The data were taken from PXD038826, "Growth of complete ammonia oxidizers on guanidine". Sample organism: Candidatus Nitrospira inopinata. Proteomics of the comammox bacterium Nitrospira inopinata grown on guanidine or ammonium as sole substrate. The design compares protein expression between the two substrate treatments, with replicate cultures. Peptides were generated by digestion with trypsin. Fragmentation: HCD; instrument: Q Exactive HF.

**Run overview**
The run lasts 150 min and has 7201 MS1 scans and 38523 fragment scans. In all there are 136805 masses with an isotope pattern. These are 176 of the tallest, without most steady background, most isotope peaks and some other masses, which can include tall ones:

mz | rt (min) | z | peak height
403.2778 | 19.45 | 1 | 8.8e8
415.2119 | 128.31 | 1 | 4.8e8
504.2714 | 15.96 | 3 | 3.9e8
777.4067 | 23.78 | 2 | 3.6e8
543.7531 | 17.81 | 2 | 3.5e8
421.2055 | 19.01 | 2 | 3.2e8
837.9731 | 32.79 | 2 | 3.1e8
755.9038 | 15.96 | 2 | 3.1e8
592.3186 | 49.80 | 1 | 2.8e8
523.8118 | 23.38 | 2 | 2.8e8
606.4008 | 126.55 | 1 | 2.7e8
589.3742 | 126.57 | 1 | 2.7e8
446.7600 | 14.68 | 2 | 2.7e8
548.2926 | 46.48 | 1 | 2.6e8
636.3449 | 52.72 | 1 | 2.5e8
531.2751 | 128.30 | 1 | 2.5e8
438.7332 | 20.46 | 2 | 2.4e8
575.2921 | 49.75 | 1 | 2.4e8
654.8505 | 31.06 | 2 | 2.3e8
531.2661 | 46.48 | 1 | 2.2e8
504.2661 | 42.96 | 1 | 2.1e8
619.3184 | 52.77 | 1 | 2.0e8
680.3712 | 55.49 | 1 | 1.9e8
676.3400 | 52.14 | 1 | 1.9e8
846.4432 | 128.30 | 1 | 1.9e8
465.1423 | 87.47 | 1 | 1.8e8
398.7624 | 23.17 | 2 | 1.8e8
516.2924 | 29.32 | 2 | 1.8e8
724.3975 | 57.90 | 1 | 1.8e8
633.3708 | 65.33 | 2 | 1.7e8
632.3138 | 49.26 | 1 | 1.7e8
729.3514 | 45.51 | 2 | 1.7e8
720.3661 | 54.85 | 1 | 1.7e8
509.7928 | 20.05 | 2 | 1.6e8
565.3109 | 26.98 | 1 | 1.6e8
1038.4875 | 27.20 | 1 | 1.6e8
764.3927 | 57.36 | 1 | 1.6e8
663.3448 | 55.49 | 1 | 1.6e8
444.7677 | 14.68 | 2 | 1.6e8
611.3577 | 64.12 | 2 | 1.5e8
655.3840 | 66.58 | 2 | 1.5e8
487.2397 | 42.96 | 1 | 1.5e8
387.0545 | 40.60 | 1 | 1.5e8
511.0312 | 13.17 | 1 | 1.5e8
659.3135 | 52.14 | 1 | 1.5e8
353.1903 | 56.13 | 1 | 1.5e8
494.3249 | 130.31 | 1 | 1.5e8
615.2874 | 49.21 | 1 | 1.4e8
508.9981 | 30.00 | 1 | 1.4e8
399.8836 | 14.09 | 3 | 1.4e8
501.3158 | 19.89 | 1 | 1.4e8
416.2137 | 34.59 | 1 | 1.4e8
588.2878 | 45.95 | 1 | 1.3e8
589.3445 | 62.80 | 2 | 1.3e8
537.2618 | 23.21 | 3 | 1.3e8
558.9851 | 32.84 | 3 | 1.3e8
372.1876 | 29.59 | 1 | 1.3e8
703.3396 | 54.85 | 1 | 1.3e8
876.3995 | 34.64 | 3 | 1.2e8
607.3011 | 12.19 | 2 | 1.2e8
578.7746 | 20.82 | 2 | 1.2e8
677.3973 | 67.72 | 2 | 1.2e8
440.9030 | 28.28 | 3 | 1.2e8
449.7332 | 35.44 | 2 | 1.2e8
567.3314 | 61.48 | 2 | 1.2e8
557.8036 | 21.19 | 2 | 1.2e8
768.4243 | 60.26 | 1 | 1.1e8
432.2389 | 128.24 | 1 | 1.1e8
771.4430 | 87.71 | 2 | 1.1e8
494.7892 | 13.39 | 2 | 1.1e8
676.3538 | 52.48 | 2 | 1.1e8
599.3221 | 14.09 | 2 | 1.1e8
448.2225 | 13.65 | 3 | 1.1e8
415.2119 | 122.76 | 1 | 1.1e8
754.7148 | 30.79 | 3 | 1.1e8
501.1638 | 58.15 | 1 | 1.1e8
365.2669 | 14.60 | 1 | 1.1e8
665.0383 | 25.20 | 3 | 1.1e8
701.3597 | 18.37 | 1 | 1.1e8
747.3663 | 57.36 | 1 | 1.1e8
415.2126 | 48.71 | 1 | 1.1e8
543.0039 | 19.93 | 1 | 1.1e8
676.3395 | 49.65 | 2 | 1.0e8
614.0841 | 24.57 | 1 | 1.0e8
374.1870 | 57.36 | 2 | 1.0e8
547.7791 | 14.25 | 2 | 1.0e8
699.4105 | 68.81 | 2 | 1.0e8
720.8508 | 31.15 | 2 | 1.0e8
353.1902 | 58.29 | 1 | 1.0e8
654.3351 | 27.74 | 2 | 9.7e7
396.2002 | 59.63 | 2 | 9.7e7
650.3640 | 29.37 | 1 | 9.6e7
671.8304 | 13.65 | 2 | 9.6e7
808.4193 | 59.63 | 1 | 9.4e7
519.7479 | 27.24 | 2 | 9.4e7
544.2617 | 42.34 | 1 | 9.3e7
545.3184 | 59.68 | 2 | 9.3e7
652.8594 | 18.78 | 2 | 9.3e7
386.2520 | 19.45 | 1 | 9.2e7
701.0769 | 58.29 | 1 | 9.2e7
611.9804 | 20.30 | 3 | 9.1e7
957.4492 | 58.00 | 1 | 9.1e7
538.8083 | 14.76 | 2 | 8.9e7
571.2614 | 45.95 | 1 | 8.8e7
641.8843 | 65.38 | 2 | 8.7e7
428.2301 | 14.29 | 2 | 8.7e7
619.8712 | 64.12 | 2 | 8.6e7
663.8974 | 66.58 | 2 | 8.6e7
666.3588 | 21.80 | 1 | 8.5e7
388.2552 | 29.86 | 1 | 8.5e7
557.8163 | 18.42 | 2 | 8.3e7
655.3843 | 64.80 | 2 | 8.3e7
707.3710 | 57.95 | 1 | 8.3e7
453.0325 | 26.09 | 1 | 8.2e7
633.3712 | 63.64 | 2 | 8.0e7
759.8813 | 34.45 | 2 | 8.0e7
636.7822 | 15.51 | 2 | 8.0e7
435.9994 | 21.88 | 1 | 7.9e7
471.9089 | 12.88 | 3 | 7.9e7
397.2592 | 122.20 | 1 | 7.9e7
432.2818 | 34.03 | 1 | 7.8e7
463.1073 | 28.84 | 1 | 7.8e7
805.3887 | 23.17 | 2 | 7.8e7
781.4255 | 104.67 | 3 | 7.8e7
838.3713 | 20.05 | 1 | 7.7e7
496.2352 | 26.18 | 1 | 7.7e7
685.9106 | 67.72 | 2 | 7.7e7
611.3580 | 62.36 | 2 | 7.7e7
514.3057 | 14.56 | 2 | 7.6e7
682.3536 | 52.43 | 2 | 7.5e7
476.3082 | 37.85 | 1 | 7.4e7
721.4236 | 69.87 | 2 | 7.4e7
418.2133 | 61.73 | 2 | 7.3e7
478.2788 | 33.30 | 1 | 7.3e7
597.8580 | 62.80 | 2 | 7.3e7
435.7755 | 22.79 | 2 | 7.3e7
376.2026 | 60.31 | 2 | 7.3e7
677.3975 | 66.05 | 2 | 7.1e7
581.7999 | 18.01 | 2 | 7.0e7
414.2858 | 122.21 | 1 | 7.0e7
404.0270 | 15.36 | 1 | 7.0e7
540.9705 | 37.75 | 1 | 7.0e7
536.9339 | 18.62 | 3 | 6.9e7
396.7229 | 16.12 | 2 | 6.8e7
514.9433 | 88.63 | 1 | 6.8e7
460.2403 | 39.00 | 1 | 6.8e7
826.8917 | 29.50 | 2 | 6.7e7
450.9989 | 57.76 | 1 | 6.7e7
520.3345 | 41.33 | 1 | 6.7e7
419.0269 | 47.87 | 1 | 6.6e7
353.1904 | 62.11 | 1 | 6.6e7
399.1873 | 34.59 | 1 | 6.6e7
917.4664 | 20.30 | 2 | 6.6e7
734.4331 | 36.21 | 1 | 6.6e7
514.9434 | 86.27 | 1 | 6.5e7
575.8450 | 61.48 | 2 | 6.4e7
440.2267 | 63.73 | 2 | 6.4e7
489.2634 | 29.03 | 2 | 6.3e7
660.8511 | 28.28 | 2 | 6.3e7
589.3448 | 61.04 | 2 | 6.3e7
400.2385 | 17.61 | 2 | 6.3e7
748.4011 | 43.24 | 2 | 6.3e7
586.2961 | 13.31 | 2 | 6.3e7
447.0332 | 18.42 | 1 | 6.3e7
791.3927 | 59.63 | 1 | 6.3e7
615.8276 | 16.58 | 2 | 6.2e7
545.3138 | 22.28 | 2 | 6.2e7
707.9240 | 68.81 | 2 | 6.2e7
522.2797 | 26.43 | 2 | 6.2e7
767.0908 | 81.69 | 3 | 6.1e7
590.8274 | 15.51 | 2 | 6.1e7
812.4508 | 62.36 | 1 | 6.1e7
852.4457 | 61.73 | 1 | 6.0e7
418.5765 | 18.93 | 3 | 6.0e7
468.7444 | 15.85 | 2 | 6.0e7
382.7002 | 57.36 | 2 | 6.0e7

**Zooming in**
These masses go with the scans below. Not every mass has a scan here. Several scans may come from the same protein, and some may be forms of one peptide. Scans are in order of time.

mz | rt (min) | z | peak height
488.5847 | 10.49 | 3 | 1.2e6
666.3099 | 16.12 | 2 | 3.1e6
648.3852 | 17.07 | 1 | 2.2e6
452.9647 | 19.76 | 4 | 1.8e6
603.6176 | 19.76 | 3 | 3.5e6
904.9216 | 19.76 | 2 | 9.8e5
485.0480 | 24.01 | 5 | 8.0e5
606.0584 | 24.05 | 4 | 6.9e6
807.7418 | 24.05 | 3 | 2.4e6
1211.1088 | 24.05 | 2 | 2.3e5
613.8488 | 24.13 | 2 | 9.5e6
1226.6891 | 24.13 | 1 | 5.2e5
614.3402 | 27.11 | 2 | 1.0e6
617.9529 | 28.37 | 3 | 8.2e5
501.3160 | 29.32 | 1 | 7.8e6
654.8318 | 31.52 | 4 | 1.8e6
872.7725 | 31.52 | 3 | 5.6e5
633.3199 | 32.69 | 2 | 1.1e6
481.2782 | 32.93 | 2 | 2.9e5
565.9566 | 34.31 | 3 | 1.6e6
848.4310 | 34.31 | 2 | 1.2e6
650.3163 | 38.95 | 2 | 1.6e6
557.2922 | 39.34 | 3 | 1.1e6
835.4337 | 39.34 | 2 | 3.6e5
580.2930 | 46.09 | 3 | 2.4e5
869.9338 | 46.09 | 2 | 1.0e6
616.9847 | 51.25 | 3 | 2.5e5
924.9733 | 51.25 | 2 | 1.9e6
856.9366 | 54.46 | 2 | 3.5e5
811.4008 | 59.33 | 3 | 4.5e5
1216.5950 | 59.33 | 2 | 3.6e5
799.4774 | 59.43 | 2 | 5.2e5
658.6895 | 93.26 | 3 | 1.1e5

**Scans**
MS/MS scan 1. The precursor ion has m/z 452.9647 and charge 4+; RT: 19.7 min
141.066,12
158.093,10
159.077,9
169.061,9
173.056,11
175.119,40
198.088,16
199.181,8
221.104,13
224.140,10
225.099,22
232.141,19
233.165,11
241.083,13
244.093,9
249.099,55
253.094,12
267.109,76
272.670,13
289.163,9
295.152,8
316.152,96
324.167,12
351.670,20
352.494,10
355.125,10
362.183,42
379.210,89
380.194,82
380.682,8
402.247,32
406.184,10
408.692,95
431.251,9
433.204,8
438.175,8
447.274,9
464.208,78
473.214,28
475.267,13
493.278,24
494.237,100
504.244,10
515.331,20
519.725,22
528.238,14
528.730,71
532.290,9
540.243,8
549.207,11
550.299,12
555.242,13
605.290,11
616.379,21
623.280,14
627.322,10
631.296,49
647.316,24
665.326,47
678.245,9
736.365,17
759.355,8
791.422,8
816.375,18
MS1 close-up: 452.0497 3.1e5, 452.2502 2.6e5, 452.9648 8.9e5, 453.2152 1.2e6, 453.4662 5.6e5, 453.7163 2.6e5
Call: EHLIGDAQEGGAHDFGR, 99%
Peak assignments: 158.093 y1-NH3, 173.056 GD internal, 175.119 y1, 225.099 HD-CO internal, 232.141 y2, 244.093 GDA internal, 249.099 b2-H2O, 253.094 HD internal, 267.109 b2, 316.152 y5^2, 351.670 y6^2, 362.183 b3-H2O, 379.210 y3, 380.194 b3, 408.692 y8^2, 464.208 y9-H2O^2, 473.214 y9^2, 475.267 b4-H2O, 493.278 b4, 494.237 y4, 528.238 y10-H2O^2, 528.730 y10-NH3^2, 532.290 b5-H2O, 550.299 b5, 631.296 y5, 647.316 b6-H2O, 665.326 b6, 736.365 b7, 759.355 y7, 816.375 y8

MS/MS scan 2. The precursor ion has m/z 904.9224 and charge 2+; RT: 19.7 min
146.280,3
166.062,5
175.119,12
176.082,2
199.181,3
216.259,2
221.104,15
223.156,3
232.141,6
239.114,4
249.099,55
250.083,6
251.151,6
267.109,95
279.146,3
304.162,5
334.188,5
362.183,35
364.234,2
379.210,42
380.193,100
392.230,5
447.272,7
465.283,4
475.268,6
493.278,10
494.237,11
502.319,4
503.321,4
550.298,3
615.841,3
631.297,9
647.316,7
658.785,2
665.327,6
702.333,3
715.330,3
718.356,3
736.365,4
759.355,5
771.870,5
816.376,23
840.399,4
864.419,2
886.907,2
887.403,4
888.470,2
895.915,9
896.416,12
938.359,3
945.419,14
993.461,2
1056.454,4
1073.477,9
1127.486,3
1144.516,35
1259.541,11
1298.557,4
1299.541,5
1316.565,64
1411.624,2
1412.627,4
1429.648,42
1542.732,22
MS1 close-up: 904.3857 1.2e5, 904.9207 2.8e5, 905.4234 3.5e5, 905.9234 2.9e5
Same neutral mass as scan 1, at another charge and at about the same time. The peaks in common include that scan's b7, y1, y2, y3, y4, y5, y7 and y8.
Call: EHLIGDAQEGGAHDFGR, 99%
Peak assignments: 175.119 y1, 223.156 HL-CO internal, 232.141 y2, 239.114 a2, 249.099 b2-H2O, 251.151 HL internal, 267.109 b2, 362.183 b3-H2O, 364.234 HLI internal, 379.210 y3, 380.193 b3, 465.283 a4, 475.268 b4-H2O, 493.278 b4, 494.237 y4, 550.298 b5, 631.297 y5, 647.316 b6-H2O, 658.785 y13^2, 665.327 b6, 702.333 y6, 715.330 y14^2, 718.356 b7-H2O, 736.365 b7, 759.355 y7, 771.870 y15^2, 816.376 y8, 840.399 y16^2, 864.419 b8, 895.915 prec-H2O^2, 896.416 prec-NH3^2, 945.419 y9, 993.461 b9, 1056.454 y10-NH3, 1073.477 y10, 1127.486 y11-NH3, 1144.516 y11, 1259.541 y12, 1299.541 y13-NH3, 1316.565 y13, 1412.627 b14-H2O, 1429.648 y14, 1542.732 y15

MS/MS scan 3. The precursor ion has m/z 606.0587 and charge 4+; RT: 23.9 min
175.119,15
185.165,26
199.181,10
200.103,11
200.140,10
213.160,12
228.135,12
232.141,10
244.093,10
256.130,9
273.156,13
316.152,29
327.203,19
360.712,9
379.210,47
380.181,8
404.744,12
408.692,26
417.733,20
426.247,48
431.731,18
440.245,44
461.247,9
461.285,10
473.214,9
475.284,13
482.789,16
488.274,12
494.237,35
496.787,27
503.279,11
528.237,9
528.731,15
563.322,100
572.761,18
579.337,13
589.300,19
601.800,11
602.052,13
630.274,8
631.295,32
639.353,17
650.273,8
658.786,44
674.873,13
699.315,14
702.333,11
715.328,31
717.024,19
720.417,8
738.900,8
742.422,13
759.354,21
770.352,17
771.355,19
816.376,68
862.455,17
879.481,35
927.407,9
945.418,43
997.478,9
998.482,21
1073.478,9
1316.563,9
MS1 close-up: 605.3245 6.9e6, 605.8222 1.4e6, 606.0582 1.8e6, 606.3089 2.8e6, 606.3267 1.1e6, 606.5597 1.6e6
Compared with scan 2, this peptide measures about 612.38 Da heavier. The peaks in common include scan 2's y6, y7, y8, y9, y10, y13, y13^2 and y14^2. Shifted by that mass: scan 2's b2 to 879.481 (b7 here).
Call: TK(+43.01)AIREHLIGDAQEGGAHDFGR, 75% or (+43.01)-TKAIREHLIGDAQEGGAHDFGR, 10%
Too few site-determining ions to place the modification firmly.
Peak assignments, taking the likeliest candidate: 175.119 y1, 200.103 AQ internal, 232.141 y2, 244.093 GDA internal, 256.130 b2-NH3, 273.156 b2, 316.152 y5^2, 379.210 y3, 380.181 y7^2, 408.692 y8^2, 431.731 b7-NH3^2, 440.245 b7^2, 473.214 y9^2, 488.274 b8-NH3^2, 494.237 y4, 496.787 b8^2, 528.237 y10-H2O^2, 528.731 y10-NH3^2, 572.761 y11^2, 601.800 prec-NH3^4, 602.052 prec-NH3^4 isotope, 630.274 y12^2, 631.295 y5, 639.353 b11^2, 650.273 y13-NH3^2, 658.786 y13^2, 674.873 b12^2, 702.333 y6, 715.328 y14^2, 717.024 y20^3, 738.900 b13^2, 742.422 b6, 759.354 y7, 816.376 y8, 862.455 b7-NH3, 879.481 b7, 927.407 y9-H2O, 945.418 y9, 1073.478 y10, 1316.563 y13

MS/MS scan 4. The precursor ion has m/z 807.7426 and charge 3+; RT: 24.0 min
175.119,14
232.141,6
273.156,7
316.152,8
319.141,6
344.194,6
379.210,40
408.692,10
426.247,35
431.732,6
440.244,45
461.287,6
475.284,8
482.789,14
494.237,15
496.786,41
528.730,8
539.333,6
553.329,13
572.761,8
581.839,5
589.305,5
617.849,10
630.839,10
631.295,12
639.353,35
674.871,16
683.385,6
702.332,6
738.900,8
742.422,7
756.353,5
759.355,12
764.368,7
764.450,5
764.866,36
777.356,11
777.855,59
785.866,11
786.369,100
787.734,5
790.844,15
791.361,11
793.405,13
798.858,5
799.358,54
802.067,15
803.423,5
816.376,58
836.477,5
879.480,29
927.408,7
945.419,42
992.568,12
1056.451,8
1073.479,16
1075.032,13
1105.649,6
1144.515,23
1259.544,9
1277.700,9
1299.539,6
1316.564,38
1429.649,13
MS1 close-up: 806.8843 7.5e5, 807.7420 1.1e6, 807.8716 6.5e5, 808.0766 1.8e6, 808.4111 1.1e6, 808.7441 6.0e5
Relative to scan 2, the neutral mass is about 612.38 Da heavier. Shared peaks include scan 2's y7, y8, y9, y10, y11, y12, y13 and y14. Shifted by that mass: scan 2's b2 to 879.480 (b7 here), b3 to 992.568 (b8 here), b4 to 1105.649 (b9 here), b6 to 1277.700 (b11 here).
Call: TK(+43.01)AIREHLIGDAQEGGAHDFGR, 85% or none of these, 15%
Peak assignments: 175.119 y1, 232.141 y2, 273.156 b2, 316.152 y5^2, 344.194 b3, 379.210 y3, 408.692 y8^2, 431.732 b7-NH3^2, 440.244 b7^2, 494.237 y4, 496.786 b8^2, 528.730 y10-NH3^2, 553.329 b9^2, 572.761 y11^2, 581.839 b10^2, 630.839 b11-NH3^2, 631.295 y5, 639.353 b11^2, 674.871 b12^2, 702.332 y6, 738.900 b13^2, 742.422 b6, 759.355 y7, 802.067 prec-NH3^3, 803.423 b14^2, 816.376 y8, 879.480 b7, 927.408 y9-H2O, 945.419 y9, 992.568 b8, 1056.451 y10-NH3, 1073.479 y10, 1075.032 y20^2, 1105.649 b9, 1144.515 y11, 1259.544 y12, 1277.700 b11, 1299.539 y13-NH3, 1316.564 y13, 1429.649 y14

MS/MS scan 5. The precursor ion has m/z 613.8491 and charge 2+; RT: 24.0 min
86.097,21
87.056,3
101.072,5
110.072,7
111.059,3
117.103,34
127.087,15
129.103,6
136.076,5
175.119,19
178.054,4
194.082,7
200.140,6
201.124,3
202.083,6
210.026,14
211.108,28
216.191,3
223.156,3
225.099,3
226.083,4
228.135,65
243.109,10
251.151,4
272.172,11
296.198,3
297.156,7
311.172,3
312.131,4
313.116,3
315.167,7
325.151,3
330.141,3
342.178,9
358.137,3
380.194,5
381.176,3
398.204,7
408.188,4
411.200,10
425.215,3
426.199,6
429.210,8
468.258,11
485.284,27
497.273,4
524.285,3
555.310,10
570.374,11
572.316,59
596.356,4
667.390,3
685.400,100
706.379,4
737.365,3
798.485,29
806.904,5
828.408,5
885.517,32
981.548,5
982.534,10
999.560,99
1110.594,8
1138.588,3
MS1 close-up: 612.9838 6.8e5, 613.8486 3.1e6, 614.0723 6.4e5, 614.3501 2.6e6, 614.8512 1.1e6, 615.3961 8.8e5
Call: VQNSILSPNVR, 99%
Peak assignments: 86.097 immonium L/I, 87.056 immonium N, 101.072 immonium Q, 175.119 y1, 200.140 a2, 201.124 SI internal, 202.083 NS internal, 211.108 b2-NH3, 228.135 b2, 243.109 QN internal, 297.156 NSI-H2O internal, 311.172 PNV internal, 312.131 QNS-H2O internal, 315.167 NSI internal, 325.151 b3-NH3, 330.141 QNS internal, 342.178 b3, 398.204 SPNV internal, 411.200 b4-H2O, 429.210 b4, 468.258 y4-NH3, 485.284 y4, 524.285 b5-H2O, 555.310 y10-H2O^2, 572.316 y5, 667.390 y6-H2O, 685.400 y6, 798.485 y7, 885.517 y8, 981.548 y9-H2O, 982.534 y9-NH3, 999.560 y9, 1110.594 y10-NH3

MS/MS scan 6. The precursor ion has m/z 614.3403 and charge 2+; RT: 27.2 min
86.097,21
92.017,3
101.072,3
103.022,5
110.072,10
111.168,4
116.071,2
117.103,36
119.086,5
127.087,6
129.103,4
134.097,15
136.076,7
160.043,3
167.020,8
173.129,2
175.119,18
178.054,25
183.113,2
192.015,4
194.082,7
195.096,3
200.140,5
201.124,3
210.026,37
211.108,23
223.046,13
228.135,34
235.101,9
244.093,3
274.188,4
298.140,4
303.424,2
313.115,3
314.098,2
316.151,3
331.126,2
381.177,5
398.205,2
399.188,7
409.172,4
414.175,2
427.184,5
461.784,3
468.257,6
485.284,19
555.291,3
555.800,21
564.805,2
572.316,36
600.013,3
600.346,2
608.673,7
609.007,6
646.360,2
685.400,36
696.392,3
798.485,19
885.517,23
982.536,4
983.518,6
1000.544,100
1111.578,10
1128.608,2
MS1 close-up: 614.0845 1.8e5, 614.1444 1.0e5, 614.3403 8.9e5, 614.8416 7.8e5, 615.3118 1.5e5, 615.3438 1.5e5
Against scan 5, the neutral mass is about 0.98 Da heavier. Recurring here: that scan's b2, y1, y4, y5, y6, y7 and y8. Moved by the same mass: that scan's y9 to 1000.544.
Call: VQN(+0.98)SILSPNVR, 99%
Peak assignments: 86.097 immonium L/I, 101.072 immonium Q, 173.129 SI-CO internal, 175.119 y1, 183.113 SI-H2O internal, 200.140 a2, 201.124 SI internal, 211.108 b2-NH3, 228.135 b2, 244.093 QN(+0.98) internal, 274.188 y2, 298.140 N(+0.98)SI-H2O internal, 313.115 QN(+0.98)S-H2O internal, 316.151 N(+0.98)SI internal, 331.126 QN(+0.98)S internal, 398.205 SPNV internal, 468.257 y4-NH3, 485.284 y4, 555.291 y5-NH3, 555.800 y10-H2O^2, 564.805 y10^2, 572.316 y5, 685.400 y6, 798.485 y7, 885.517 y8, 982.536 y9-H2O, 983.518 y9-NH3, 1000.544 y9, 1111.578 y10-NH3, 1128.608 y10

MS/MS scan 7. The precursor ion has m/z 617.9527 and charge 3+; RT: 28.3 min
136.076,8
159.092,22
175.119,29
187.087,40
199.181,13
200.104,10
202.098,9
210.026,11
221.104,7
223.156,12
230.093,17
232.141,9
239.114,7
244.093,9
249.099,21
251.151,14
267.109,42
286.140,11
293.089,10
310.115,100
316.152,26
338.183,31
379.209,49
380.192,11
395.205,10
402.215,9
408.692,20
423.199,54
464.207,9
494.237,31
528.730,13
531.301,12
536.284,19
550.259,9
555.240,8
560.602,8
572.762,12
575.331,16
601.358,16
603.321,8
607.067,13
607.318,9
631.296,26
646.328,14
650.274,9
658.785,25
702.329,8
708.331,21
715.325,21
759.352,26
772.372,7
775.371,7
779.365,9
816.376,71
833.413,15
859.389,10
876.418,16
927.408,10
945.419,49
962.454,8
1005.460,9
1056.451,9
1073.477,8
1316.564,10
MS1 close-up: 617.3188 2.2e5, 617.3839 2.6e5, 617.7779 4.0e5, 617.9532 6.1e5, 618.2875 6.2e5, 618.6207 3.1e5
Compared with scan 2, this peptide measures about 43.01 Da heavier. Recurring here: scan 2's y6, y7, y8, y9, y10, y13, y13^2 and y14^2. Shifted by that mass: that scan's b2 to 310.115, b3 to 423.199, b4 to 536.284, b6 to 708.331, b7 to 779.365.
Call: (+43.01)-EHLIGDAQEGGAHDFGR, 90%
Peak assignments: 175.119 y1, 200.104 AQ internal, 223.156 HL-CO internal, 232.141 y2, 244.093 GDA internal, 251.151 HL internal, 286.140 IGD internal, 310.115 b2, 316.152 y5^2, 379.209 y3, 395.205 a3, 408.692 y8^2, 423.199 b3, 464.207 y9-H2O^2, 494.237 y4, 528.730 y10-NH3^2, 536.284 b4, 560.602 y16^3, 572.762 y11^2, 631.296 y5, 650.274 y13-NH3^2, 658.785 y13^2, 702.329 y6, 708.331 b6, 715.325 y14^2, 759.352 y7, 779.365 b7, 816.376 y8, 927.408 y9-H2O, 945.419 y9, 1056.451 y10-NH3, 1073.477 y10, 1316.564 y13

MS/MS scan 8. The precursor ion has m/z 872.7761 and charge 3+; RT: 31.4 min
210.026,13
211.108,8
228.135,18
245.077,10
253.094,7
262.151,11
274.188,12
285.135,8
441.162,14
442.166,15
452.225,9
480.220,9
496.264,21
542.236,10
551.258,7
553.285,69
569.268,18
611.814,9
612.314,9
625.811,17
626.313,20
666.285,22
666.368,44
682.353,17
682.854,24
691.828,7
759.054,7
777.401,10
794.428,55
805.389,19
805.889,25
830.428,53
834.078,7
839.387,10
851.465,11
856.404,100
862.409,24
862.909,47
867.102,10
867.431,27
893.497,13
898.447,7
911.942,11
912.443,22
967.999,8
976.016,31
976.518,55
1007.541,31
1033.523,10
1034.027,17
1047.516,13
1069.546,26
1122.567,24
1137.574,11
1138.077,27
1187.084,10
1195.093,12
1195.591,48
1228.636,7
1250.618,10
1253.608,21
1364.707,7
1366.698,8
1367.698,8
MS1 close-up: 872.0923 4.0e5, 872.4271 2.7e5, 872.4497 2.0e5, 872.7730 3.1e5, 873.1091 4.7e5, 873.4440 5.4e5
Call: VQDHADVRESILMDNVQIGPHSR, 99%
Peak assignments: 211.108 b2-NH3, 228.135 b2, 253.094 DH internal, 262.151 y2, 452.225 b8-H2O^2, 480.220 b4, 496.264 y4, 551.258 b5, 553.285 y5, 569.268 b10^2, 625.811 b11^2, 626.313 b11^2 isotope, 666.285 b6, 666.368 y6, 682.353 b12^2, 682.854 b12^2 isotope, 777.401 y7-NH3, 794.428 y7, 805.389 b14^2, 805.889 b14^2 isotope, 862.409 b15^2, 862.909 b15^2 isotope, 867.102 prec-NH3^3, 867.431 prec-NH3^3 isotope, 893.497 y8, 911.942 b16^2, 912.443 b16^2 isotope, 976.016 y17^2, 976.518 y17^2 isotope, 1007.541 y9, 1033.523 y18^2, 1034.027 y18^2 isotope, 1122.567 y10, 1137.574 y20^2, 1138.077 y20^2 isotope, 1195.093 y21^2, 1250.618 b11, 1253.608 y11, 1366.698 y12, 1367.698 y12 isotope

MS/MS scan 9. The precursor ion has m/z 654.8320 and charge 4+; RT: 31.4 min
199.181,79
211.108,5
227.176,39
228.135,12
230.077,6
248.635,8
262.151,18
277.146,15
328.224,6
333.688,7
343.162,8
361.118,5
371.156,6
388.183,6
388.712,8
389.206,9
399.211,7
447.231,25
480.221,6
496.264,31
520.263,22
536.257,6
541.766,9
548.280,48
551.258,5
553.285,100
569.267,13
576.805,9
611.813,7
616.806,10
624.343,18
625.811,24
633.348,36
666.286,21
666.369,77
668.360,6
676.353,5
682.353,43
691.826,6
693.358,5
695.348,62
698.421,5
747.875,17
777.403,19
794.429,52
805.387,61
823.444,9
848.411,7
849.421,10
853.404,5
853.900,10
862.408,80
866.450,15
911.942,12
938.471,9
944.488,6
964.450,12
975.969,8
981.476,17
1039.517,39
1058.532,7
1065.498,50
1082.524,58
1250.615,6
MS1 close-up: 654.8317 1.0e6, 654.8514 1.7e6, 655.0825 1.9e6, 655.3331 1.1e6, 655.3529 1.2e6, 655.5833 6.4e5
Same neutral mass as scan 8, at another charge and at about the same time. The peaks in common include that scan's b14^2, b15^2, b16^2, y2, y4, y5, y6 and y7.
Call: VQDHADVRESILMDNVQIGPHSR, 99%
Peak assignments: 199.181 IL-CO internal, 211.108 b2-NH3, 227.176 IL internal, 228.135 b2, 230.077 DN internal, 248.635 y4^2, 262.151 y2, 277.146 y5^2, 333.688 y6^2, 343.162 b3, 361.118 MDN internal, 388.712 y7-H2O^2, 389.206 y7-NH3^2, 399.211 y3, 480.221 b4, 496.264 y4, 536.257 y5-NH3, 551.258 b5, 553.285 y5, 569.267 b10^2, 616.806 b11-H2O^2, 625.811 b11^2, 666.286 b6, 666.369 y6, 682.353 b12^2, 747.875 b13^2, 777.403 y7-NH3, 794.429 y7, 805.387 b14^2, 853.404 b15-H2O^2, 853.900 b15-NH3^2, 862.408 b15^2, 911.942 b16^2, 975.969 b17^2, 1250.615 b11

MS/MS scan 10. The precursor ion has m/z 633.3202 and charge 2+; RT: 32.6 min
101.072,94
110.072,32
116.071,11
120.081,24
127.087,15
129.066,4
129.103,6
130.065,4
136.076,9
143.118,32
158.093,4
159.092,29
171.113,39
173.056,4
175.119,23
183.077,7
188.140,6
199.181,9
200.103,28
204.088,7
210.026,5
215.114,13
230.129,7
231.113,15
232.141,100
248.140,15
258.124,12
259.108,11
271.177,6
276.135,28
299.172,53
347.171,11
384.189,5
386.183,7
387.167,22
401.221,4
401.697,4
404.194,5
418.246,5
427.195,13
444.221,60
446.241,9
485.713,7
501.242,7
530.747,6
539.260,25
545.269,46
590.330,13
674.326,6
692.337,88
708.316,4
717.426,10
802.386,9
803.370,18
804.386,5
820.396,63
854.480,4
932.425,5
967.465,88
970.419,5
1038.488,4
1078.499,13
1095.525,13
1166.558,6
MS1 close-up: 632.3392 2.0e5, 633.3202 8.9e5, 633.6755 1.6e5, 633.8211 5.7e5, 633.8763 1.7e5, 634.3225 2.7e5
Call: VAQFQFTPDGR, 99%
Peak assignments: 101.072 immonium Q, 120.081 immonium F, 143.118 a2, 158.093 y1-NH3, 171.113 b2, 173.056 DG internal, 175.119 y1, 200.103 AQ internal, 215.114 y2-NH3, 232.141 y2, 248.140 QF-CO internal, 271.177 a3, 276.135 QF internal, 299.172 b3, 347.171 y3, 401.697 y7-H2O^2, 404.194 QFQ internal, 418.246 a4, 427.195 y4-NH3, 444.221 y4, 446.241 b4, 539.260 y9-H2O^2, 545.269 y5, 674.326 y6-H2O, 692.337 y6, 802.386 y7-H2O, 803.370 y7-NH3, 820.396 y7, 967.465 y8, 1078.499 y9-NH3, 1095.525 y9, 1166.558 y10

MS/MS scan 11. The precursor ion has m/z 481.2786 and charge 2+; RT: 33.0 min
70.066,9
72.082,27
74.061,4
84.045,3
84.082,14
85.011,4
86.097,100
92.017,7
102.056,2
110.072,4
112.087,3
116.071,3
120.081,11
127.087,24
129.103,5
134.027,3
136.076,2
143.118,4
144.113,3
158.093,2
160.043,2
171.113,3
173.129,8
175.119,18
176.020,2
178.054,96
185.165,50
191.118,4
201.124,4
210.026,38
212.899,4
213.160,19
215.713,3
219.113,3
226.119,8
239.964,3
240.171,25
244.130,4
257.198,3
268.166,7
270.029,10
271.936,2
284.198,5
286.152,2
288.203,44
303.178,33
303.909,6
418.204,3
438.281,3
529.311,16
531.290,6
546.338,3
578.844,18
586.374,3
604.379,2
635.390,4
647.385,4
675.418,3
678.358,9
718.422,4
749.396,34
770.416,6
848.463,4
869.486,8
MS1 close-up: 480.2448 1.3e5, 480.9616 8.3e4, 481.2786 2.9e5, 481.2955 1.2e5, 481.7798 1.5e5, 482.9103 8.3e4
Call: IVAFLDQR, 99%
Peak assignments: 72.082 immonium V, 84.045 immonium Q-NH3, 86.097 immonium L/I, 112.087 immonium R-NH3, 120.081 immonium F, 143.118 VA-CO internal, 158.093 y1-NH3, 171.113 VA internal, 175.119 y1, 185.165 a2, 191.118 AF-CO internal, 213.160 b2, 219.113 AF internal, 284.198 b3, 286.152 y2-NH3, 303.178 y2, 418.204 y3, 531.290 y4, 678.358 y5, 749.396 y6, 770.416 b7-NH3, 848.463 y7

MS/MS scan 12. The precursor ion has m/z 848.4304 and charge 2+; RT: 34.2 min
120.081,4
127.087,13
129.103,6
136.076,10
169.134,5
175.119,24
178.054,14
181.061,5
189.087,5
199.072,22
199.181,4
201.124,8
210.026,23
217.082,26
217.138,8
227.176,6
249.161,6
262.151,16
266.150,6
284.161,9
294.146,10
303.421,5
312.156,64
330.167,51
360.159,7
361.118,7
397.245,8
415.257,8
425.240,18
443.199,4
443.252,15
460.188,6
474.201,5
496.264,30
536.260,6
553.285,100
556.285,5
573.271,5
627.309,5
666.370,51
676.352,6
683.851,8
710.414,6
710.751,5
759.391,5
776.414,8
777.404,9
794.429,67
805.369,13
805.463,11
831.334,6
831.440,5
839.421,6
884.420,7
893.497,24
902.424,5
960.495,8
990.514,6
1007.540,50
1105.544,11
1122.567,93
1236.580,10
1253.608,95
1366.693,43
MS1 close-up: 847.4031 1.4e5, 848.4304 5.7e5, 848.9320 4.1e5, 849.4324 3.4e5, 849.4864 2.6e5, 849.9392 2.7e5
Against scan 9, the neutral mass is about 920.45 Da lighter. The peaks in common include scan 9's y2, y4, y5, y6 and y7. Shifted by that mass: that scan's b11 to 330.167 (b3 here).
Call: ESILMDNVQIGPHSR, 99%
Peak assignments: 175.119 y1, 189.087 a2, 199.072 b2-H2O, 199.181 IL-CO internal, 201.124 SI internal, 217.082 b2, 227.176 IL internal, 262.151 y2, 312.156 b3-H2O, 330.167 b3, 360.159 LMD internal, 361.118 MDN internal, 415.257 a4, 425.240 b4-H2O, 443.252 b4, 460.188 MDNV internal, 474.201 LMDN internal, 496.264 y4, 536.260 y5-NH3, 553.285 y5, 556.285 b5-H2O, 627.309 y11^2, 666.370 y6, 683.851 y12^2, 776.414 y7-H2O, 777.404 y7-NH3, 794.429 y7, 839.421 prec-H2O^2, 884.420 b8-H2O, 893.497 y8, 902.424 b8, 990.514 y9-NH3, 1007.540 y9, 1105.544 y10-NH3, 1122.567 y10, 1236.580 y11-NH3, 1253.608 y11, 1366.693 y12

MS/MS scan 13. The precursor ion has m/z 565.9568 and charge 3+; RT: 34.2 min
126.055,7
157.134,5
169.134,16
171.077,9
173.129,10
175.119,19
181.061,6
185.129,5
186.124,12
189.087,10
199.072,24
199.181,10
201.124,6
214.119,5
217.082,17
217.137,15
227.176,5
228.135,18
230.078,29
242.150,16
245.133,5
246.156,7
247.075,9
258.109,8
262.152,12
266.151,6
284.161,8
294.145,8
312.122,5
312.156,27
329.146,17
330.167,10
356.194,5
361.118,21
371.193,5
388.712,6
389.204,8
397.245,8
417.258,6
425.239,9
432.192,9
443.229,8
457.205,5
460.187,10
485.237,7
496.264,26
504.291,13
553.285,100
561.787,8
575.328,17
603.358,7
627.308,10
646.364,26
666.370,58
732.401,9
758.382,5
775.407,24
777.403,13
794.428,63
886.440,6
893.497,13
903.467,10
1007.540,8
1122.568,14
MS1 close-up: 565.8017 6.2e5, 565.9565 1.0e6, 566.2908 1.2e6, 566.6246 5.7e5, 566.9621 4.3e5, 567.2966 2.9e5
The same neutral mass as scan 12, at another charge and at about the same time. Recurring here: scan 12's y4, y5, y6, y7, y8, y9, y10 and y11^2.
Call: ESILMDNVQIGPHSR, 99%
Peak assignments: 173.129 SI-CO internal, 175.119 y1, 186.124 NV-CO internal, 189.087 a2, 199.072 b2-H2O, 199.181 IL-CO internal, 201.124 SI internal, 214.119 NV internal, 217.082 b2, 217.137 LM-CO internal, 227.176 IL internal, 228.135 VQ internal, 230.078 DN internal, 242.150 QI internal, 245.133 LM internal, 247.075 MD internal, 262.152 y2, 312.156 b3-H2O, 329.146 DNV internal, 330.167 b3, 361.118 MDN internal, 388.712 y7-H2O^2, 389.204 y7-NH3^2, 425.239 b4-H2O, 457.205 DNVQ internal, 460.187 MDNV internal, 496.264 y4, 553.285 y5, 561.787 y10^2, 627.308 y11^2, 666.370 y6, 777.403 y7-NH3, 794.428 y7, 893.497 y8, 1007.540 y9, 1122.568 y10

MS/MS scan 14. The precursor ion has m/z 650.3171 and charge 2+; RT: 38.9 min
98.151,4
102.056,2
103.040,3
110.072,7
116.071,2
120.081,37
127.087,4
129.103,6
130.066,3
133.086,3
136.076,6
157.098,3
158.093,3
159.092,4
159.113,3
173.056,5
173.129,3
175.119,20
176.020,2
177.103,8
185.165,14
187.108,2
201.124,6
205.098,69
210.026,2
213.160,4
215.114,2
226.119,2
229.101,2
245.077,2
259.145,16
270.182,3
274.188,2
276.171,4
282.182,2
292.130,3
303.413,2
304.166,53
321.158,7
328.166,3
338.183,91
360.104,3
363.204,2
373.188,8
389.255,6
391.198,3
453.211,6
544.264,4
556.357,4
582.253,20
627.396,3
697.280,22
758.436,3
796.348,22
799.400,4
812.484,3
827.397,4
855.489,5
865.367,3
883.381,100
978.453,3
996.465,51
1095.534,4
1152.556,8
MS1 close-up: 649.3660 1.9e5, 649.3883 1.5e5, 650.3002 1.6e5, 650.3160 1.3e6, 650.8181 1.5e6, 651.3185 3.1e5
Call: FGVISVDEDYR, 99%
Peak assignments: 102.056 immonium E, 120.081 immonium F, 129.103 GV-CO internal, 136.076 immonium Y, 157.098 GV internal, 158.093 y1-NH3, 159.113 SV-CO internal, 173.129 IS-CO internal, 175.119 y1, 177.103 a2, 185.165 VI-CO internal, 187.108 SV internal, 201.124 IS internal, 205.098 b2, 213.160 VI internal, 245.077 DE internal, 270.182 GVI internal, 276.171 a3, 304.166 b3, 321.158 y2-NH3, 338.183 y2, 360.104 DED internal, 453.211 y3, 582.253 y4, 697.280 y5, 796.348 y6, 865.367 y7-H2O, 883.381 y7, 978.453 y8-H2O, 996.465 y8, 1095.534 y9, 1152.556 y10

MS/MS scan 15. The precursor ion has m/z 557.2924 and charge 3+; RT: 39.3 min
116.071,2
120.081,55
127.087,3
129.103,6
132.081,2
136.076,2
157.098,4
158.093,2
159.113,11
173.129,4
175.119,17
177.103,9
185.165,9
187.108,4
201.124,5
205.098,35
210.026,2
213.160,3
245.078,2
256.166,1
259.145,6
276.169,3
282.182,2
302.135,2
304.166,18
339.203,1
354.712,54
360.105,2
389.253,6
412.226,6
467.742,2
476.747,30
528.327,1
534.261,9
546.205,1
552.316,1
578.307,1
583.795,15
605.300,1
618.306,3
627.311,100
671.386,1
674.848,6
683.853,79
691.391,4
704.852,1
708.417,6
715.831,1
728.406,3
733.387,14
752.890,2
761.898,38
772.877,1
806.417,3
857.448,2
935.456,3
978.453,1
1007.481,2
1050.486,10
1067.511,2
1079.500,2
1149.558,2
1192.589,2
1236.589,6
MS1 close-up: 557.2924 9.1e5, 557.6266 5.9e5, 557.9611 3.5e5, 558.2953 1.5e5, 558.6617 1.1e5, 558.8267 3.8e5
Against scan 14, the neutral mass is about 370.24 Da heavier. Shared peaks include scan 14's b2, b3 and y1. Moved by the same mass: that scan's y2 to 708.417 (y5 here), y5 to 1067.511 (y8 here).
Call: FGVISVDEDYRITR, 99%
Peak assignments: 120.081 immonium F, 129.103 GV-CO internal, 136.076 immonium Y, 157.098 GV internal, 158.093 y1-NH3, 159.113 SV-CO internal, 173.129 IS-CO internal, 175.119 y1, 177.103 a2, 185.165 VI-CO internal, 187.108 SV internal, 201.124 IS internal, 205.098 b2, 213.160 VI internal, 245.078 DE internal, 276.169 y2, 302.135 SVD internal, 304.166 b3, 354.712 y5^2, 360.105 DED internal, 389.253 y3, 412.226 y6^2, 467.742 y7-H2O^2, 476.747 y7^2, 528.327 y4-NH3, 534.261 y8^2, 583.795 y9^2, 618.306 y10-H2O^2, 627.311 y10^2, 674.848 y11-H2O^2, 683.853 y11^2, 691.391 y5-NH3, 708.417 y5, 733.387 y12^2, 752.890 y13-H2O^2, 761.898 y13^2, 806.417 y6-NH3, 935.456 y7-NH3, 1050.486 y8-NH3, 1067.511 y8, 1149.558 y9-NH3, 1236.589 y10-NH3

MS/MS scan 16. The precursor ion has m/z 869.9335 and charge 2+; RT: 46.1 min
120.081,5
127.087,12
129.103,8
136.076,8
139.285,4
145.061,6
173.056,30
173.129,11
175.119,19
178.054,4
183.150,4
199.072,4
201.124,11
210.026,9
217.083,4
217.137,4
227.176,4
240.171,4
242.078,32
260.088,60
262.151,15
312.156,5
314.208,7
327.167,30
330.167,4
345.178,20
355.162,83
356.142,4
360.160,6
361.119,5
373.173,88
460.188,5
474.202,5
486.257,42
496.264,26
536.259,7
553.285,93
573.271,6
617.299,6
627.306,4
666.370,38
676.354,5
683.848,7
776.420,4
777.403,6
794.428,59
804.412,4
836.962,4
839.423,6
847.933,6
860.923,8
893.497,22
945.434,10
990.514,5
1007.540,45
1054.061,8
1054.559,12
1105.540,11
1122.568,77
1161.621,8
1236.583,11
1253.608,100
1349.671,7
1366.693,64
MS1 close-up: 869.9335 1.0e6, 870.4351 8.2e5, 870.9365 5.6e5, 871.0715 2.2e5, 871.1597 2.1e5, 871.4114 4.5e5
Compared with scan 13, this peptide measures about 43.00 Da heavier. Shared peaks include that scan's y4, y5, y6, y7, y8, y9, y10 and y11^2. Shifted by that mass: that scan's b2 to 260.088, b3 to 373.173.
Call: (+43.01)-ESILMDNVQIGPHSR, 90%
Peak assignments: 145.061 a1, 173.056 b1, 173.129 SI-CO internal, 175.119 y1, 201.124 SI internal, 227.176 IL internal, 242.078 b2-H2O, 260.088 b2, 262.151 y2, 314.208 SIL internal, 345.178 a3, 355.162 b3-H2O, 360.160 LMD internal, 361.119 MDN internal, 373.173 b3, 460.188 MDNV internal, 474.202 LMDN internal, 486.257 b4, 496.264 y4, 536.259 y5-NH3, 553.285 y5, 617.299 b5, 627.306 y11^2, 666.370 y6, 683.848 y12^2, 776.420 y7-H2O, 777.403 y7-NH3, 794.428 y7, 860.923 prec-H2O^2, 893.497 y8, 945.434 b8, 990.514 y9-NH3, 1007.540 y9, 1105.540 y10-NH3, 1122.568 y10, 1236.583 y11-NH3, 1253.608 y11, 1349.671 y12-NH3, 1366.693 y12

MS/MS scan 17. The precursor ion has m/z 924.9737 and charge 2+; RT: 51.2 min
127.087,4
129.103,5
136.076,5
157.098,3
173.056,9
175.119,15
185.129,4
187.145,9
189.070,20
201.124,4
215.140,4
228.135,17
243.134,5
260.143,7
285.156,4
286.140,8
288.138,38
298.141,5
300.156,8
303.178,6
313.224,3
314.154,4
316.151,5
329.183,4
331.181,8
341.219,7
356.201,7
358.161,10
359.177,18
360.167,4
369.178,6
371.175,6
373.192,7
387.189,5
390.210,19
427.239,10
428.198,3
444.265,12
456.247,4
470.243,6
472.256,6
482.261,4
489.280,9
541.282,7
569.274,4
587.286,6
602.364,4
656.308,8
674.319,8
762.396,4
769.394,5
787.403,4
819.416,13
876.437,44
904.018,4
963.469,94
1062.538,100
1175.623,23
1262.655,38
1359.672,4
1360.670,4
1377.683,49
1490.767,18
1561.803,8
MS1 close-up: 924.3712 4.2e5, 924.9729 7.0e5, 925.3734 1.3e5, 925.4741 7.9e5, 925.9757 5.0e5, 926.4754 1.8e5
Call: MGVALDSIVSGGC(+57.02)IVSGAR, 99%
Peak assignments: 129.103 GV-CO internal, 157.098 GV internal, 175.119 y1, 185.129 AL internal, 189.070 b2, 201.124 SI internal, 228.135 GVA internal, 260.143 a3, 288.138 b3, 298.141 LDS-H2O internal, 300.156 ALD internal, 303.178 y3, 316.151 LDS internal, 331.181 a4, 341.219 GVAL internal, 359.177 b4, 373.192 C(+57.02)IV internal, 387.189 ALDS internal, 390.210 y4, 444.265 a5, 472.256 b5, 489.280 y5, 569.274 b6-H2O, 587.286 b6, 602.364 y6, 656.308 b7-H2O, 674.319 b7, 762.396 y7, 769.394 b8-H2O, 787.403 b8, 819.416 y8, 876.437 y9, 963.469 y10, 1062.538 y11, 1175.623 y12, 1262.655 y13, 1359.672 y14-H2O, 1360.670 b14, 1377.683 y14, 1490.767 y15, 1561.803 y16

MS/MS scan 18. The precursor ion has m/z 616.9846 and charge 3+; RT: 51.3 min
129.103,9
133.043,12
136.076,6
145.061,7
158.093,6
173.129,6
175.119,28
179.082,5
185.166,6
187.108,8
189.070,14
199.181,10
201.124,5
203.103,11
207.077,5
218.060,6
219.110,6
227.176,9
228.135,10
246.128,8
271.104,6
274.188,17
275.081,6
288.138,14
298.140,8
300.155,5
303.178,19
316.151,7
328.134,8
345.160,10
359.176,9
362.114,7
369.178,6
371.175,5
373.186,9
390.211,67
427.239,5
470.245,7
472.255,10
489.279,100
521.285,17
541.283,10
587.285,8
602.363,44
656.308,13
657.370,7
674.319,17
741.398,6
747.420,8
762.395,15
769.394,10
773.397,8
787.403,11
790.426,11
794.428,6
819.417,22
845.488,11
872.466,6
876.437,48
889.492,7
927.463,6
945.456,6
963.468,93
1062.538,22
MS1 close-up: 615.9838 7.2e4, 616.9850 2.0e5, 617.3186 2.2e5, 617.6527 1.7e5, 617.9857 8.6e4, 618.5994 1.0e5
Same neutral mass as scan 17, at another charge and at about the same time. The peaks in common include that scan's y4, y5, y6, y7, y8, y9, y10 and y11.
Call: MGVALDSIVSGGC(+57.02)IVSGAR, 99%
Peak assignments: 133.043 immonium C(cam), 145.061 SG internal, 158.093 y1-NH3, 173.129 SI-CO internal, 175.119 y1, 187.108 VS internal, 189.070 b2, 201.124 SI internal, 218.060 GC(+57.02) internal, 228.135 GVA internal, 275.081 GGC(+57.02) internal, 288.138 b3, 298.140 LDS-H2O internal, 300.155 ALD internal, 303.178 y3, 316.151 LDS internal, 359.176 b4, 362.114 SGGC(+57.02) internal, 373.186 y4-NH3, 390.211 y4, 472.255 b5, 489.279 y5, 587.285 b6, 602.363 y6, 656.308 b7-H2O, 674.319 b7, 762.395 y7, 769.394 b8-H2O, 787.403 b8, 819.417 y8, 876.437 y9, 945.456 y10-H2O, 963.468 y10, 1062.538 y11

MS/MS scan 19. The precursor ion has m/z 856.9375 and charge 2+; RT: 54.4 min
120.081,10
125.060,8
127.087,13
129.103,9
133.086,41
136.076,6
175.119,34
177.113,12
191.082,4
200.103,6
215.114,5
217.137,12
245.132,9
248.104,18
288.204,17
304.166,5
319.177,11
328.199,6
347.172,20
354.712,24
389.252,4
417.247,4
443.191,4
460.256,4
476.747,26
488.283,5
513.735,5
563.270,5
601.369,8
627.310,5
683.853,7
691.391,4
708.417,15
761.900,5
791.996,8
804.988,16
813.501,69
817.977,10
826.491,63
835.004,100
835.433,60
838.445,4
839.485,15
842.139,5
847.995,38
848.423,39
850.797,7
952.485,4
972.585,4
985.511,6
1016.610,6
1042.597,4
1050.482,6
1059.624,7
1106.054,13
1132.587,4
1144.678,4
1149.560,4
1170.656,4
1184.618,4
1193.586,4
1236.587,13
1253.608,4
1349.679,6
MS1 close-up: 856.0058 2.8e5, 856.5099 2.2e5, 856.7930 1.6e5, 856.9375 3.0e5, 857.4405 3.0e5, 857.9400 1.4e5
Compared with scan 15, this peptide measures about 43.01 Da heavier. Shared peaks include scan 15's y1, y3, y5, y7^2, y10^2, y11^2 and y13^2. Shifted by that mass: that scan's b2 to 248.104, b3 to 347.172.
Call: (+43.01)-FGVISVDEDYRITR, 90%
Peak assignments: 120.081 immonium F, 136.076 immonium Y, 175.119 y1, 191.082 b1, 248.104 b2, 319.177 a3, 347.172 b3, 389.252 y3, 460.256 b4, 476.747 y7^2, 627.310 y10^2, 683.853 y11^2, 691.391 y5-NH3, 708.417 y5, 761.900 y13^2, 848.423 prec-NH3^2, 952.485 y7, 1050.482 y8-NH3, 1149.560 y9-NH3, 1236.587 y10-NH3, 1253.608 y10, 1349.679 y11-NH3

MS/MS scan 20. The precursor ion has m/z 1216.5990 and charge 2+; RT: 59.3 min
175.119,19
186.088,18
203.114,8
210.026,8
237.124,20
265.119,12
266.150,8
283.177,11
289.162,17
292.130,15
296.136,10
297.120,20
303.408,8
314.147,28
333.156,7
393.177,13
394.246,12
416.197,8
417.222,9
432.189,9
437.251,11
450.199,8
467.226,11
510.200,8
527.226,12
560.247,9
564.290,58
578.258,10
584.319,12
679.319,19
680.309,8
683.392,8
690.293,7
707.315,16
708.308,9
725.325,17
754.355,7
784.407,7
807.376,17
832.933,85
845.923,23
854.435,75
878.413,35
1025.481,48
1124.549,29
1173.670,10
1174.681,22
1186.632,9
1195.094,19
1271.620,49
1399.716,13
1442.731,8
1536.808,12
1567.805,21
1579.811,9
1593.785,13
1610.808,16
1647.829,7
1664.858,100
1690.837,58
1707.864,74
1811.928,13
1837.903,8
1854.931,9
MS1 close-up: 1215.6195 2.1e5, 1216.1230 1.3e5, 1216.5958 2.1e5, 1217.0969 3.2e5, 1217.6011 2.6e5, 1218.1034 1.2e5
Call: TYQGQFPPAK(+43.01)FVFAQDFQGGR, 85% or none of these, 15%
Peak assignments: 175.119 y1, 186.088 QG internal, 237.124 a2, 265.119 b2, 266.150 PPA internal, 289.162 y3, 292.130 YQ internal, 314.147 QGQ internal, 333.156 GQF internal, 393.177 b3, 417.222 y4, 432.189 b4-H2O, 437.251 PPAK(+43.01) internal, 450.199 b4, 560.247 b5-H2O, 564.290 y5, 578.258 b5, 584.319 PPAK(+43.01)F internal, 679.319 y6, 683.392 PPAK(+43.01)FV internal, 707.315 b6-H2O, 725.325 b6, 807.376 y7, 845.923 y15-NH3^2, 854.435 y15^2, 878.413 y8, 1025.481 y9, 1124.549 y10, 1271.620 y11, 1442.731 y12, 1593.785 y14-NH3, 1610.808 y14, 1690.837 y15-NH3, 1707.864 y15, 1837.903 y16-NH3, 1854.931 y16

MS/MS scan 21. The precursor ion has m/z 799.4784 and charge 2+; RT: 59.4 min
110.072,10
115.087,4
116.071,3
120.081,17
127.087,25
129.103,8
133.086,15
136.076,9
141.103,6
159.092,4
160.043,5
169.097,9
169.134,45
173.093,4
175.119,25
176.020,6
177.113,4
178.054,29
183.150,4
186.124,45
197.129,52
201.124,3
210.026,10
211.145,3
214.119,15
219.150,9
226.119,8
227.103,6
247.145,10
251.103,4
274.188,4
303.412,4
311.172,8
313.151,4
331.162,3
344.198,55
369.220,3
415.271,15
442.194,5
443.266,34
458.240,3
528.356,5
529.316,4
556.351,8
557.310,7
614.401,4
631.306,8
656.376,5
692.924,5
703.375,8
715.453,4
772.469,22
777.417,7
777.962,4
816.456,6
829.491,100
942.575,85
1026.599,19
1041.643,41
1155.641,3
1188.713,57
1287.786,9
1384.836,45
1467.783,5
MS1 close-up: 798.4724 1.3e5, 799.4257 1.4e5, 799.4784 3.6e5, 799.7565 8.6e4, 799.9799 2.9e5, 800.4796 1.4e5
Call: NVPVFVLGGTNLLVR, 99%
Peak assignments: 120.081 immonium F, 169.134 VP-CO internal, 175.119 y1, 186.124 a2, 197.129 VP internal, 214.119 b2, 219.150 VF-CO internal, 247.145 VF internal, 274.188 y2, 311.172 b3, 344.198 PVF internal, 443.266 VPVF internal, 529.316 a5, 556.351 PVFVL internal, 557.310 b5, 614.401 y5, 656.376 b6, 692.924 y13^2, 715.453 y6, 772.469 y7, 829.491 y8, 942.575 y9, 1041.643 y10, 1188.713 y11, 1287.786 y12, 1384.836 y13

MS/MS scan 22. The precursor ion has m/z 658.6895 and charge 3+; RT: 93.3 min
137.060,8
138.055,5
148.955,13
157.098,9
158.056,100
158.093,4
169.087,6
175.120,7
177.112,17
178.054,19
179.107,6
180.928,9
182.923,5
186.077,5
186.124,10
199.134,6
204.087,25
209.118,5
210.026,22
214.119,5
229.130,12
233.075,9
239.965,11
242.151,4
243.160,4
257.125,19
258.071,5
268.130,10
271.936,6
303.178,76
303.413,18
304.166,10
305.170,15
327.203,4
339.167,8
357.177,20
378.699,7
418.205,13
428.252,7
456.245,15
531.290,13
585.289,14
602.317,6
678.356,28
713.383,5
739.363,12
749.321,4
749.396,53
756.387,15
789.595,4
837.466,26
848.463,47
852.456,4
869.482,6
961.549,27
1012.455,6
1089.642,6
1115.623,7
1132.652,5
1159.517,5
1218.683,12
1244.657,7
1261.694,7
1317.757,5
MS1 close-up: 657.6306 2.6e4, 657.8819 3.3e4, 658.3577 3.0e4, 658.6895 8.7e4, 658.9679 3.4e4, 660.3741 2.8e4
Compared with scan 11, the neutral mass is about 1012.50 Da heavier. Recurring here: scan 11's y1, y2, y3, y4, y5, y6 and y7.
Call: SNVPSTAVEKIVAFLDQR, 90%
Peak assignments: 158.093 y1-NH3, 175.120 y1, 303.178 y2, 357.177 LDQ internal, 418.205 y3, 428.252 AVEK internal, 456.245 PSTAV internal, 531.290 y4, 585.289 PSTAVE internal, 678.356 y5, 739.363 b8-NH3, 749.396 y6, 756.387 b8, 837.466 y15^2, 848.463 y7, 961.549 y8, 1089.642 y9, 1218.683 y10, 1317.757 y11

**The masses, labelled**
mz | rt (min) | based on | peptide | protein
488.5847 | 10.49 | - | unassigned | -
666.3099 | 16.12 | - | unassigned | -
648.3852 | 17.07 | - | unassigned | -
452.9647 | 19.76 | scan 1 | EHLIGDAQEGGAHDFGR | glgC
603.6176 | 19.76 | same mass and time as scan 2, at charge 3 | EHLIGDAQEGGAHDFGR | glgC
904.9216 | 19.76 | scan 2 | EHLIGDAQEGGAHDFGR | glgC
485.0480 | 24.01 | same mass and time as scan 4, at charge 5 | TK(+43.01)AIREHLIGDAQEGGAHDFGR | glgC
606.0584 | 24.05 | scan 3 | TK(+43.01)AIREHLIGDAQEGGAHDFGR (site uncertain) | glgC
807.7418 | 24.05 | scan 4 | TK(+43.01)AIREHLIGDAQEGGAHDFGR | glgC
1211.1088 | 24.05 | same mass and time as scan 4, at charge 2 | TK(+43.01)AIREHLIGDAQEGGAHDFGR | glgC
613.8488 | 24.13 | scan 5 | VQNSILSPNVR | glgC
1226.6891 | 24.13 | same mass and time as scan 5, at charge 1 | VQNSILSPNVR | glgC
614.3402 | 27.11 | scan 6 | VQN(+0.98)SILSPNVR | glgC
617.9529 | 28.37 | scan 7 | (+43.01)-EHLIGDAQEGGAHDFGR | glgC
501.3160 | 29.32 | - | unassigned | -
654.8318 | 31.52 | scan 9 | VQDHADVRESILMDNVQIGPHSR | glgC
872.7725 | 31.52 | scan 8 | VQDHADVRESILMDNVQIGPHSR | glgC
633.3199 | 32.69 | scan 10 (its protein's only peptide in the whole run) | VAQFQFTPDGR | Lipoprotein LpqB beta-propeller domain-containing protein (A0A0S4KUX4) (rests on one peptide)
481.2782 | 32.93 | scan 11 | IVAFLDQR | Putative Quinol-cytochrome c reductase, cytochrome b subunit (A0A0S4KQD7)
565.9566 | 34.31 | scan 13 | ESILMDNVQIGPHSR | glgC
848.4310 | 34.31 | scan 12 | ESILMDNVQIGPHSR | glgC
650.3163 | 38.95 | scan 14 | FGVISVDEDYR | glgC
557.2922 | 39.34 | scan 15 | FGVISVDEDYRITR | glgC
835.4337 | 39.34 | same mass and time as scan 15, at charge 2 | FGVISVDEDYRITR | glgC
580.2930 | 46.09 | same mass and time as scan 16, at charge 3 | (+43.01)-ESILMDNVQIGPHSR | glgC
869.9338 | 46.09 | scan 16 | (+43.01)-ESILMDNVQIGPHSR | glgC
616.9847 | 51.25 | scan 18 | MGVALDSIVSGGC(+57.02)IVSGAR | glgC
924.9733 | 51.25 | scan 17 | MGVALDSIVSGGC(+57.02)IVSGAR | glgC
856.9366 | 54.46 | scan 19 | (+43.01)-FGVISVDEDYRITR | glgC
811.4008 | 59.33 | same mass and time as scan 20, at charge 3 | TYQGQFPPAK(+43.01)FVFAQDFQGGR | glgC
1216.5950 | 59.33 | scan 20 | TYQGQFPPAK(+43.01)FVFAQDFQGGR | glgC
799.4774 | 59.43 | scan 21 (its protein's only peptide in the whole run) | NVPVFVLGGTNLLVR | murB (rests on one peptide)
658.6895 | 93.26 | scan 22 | SNVPSTAVEKIVAFLDQR | Putative Quinol-cytochrome c reductase, cytochrome b subunit (A0A0S4KQD7)

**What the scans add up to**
- Scans 1, 2, 3, 4, 5, 6, 7, 8, 9, 12, 13, 14, 15, 16, 17, 18, 19 and 20: 9 peptides of Glucose-1-phosphate adenylyltransferase (glgC, A0A0S4KXV4, Candidatus Nitrospira). These scans cover residues 162-175, 204-225 and 287-360 of its 413 residues.
- Scans 11 and 22: 2 peptides of Putative Quinol-cytochrome c reductase, cytochrome b subunit (NITINOP_1592, A0A0S4KQD7, Candidatus Nitrospira). These scans cover residues 7-24 of its 370 residues.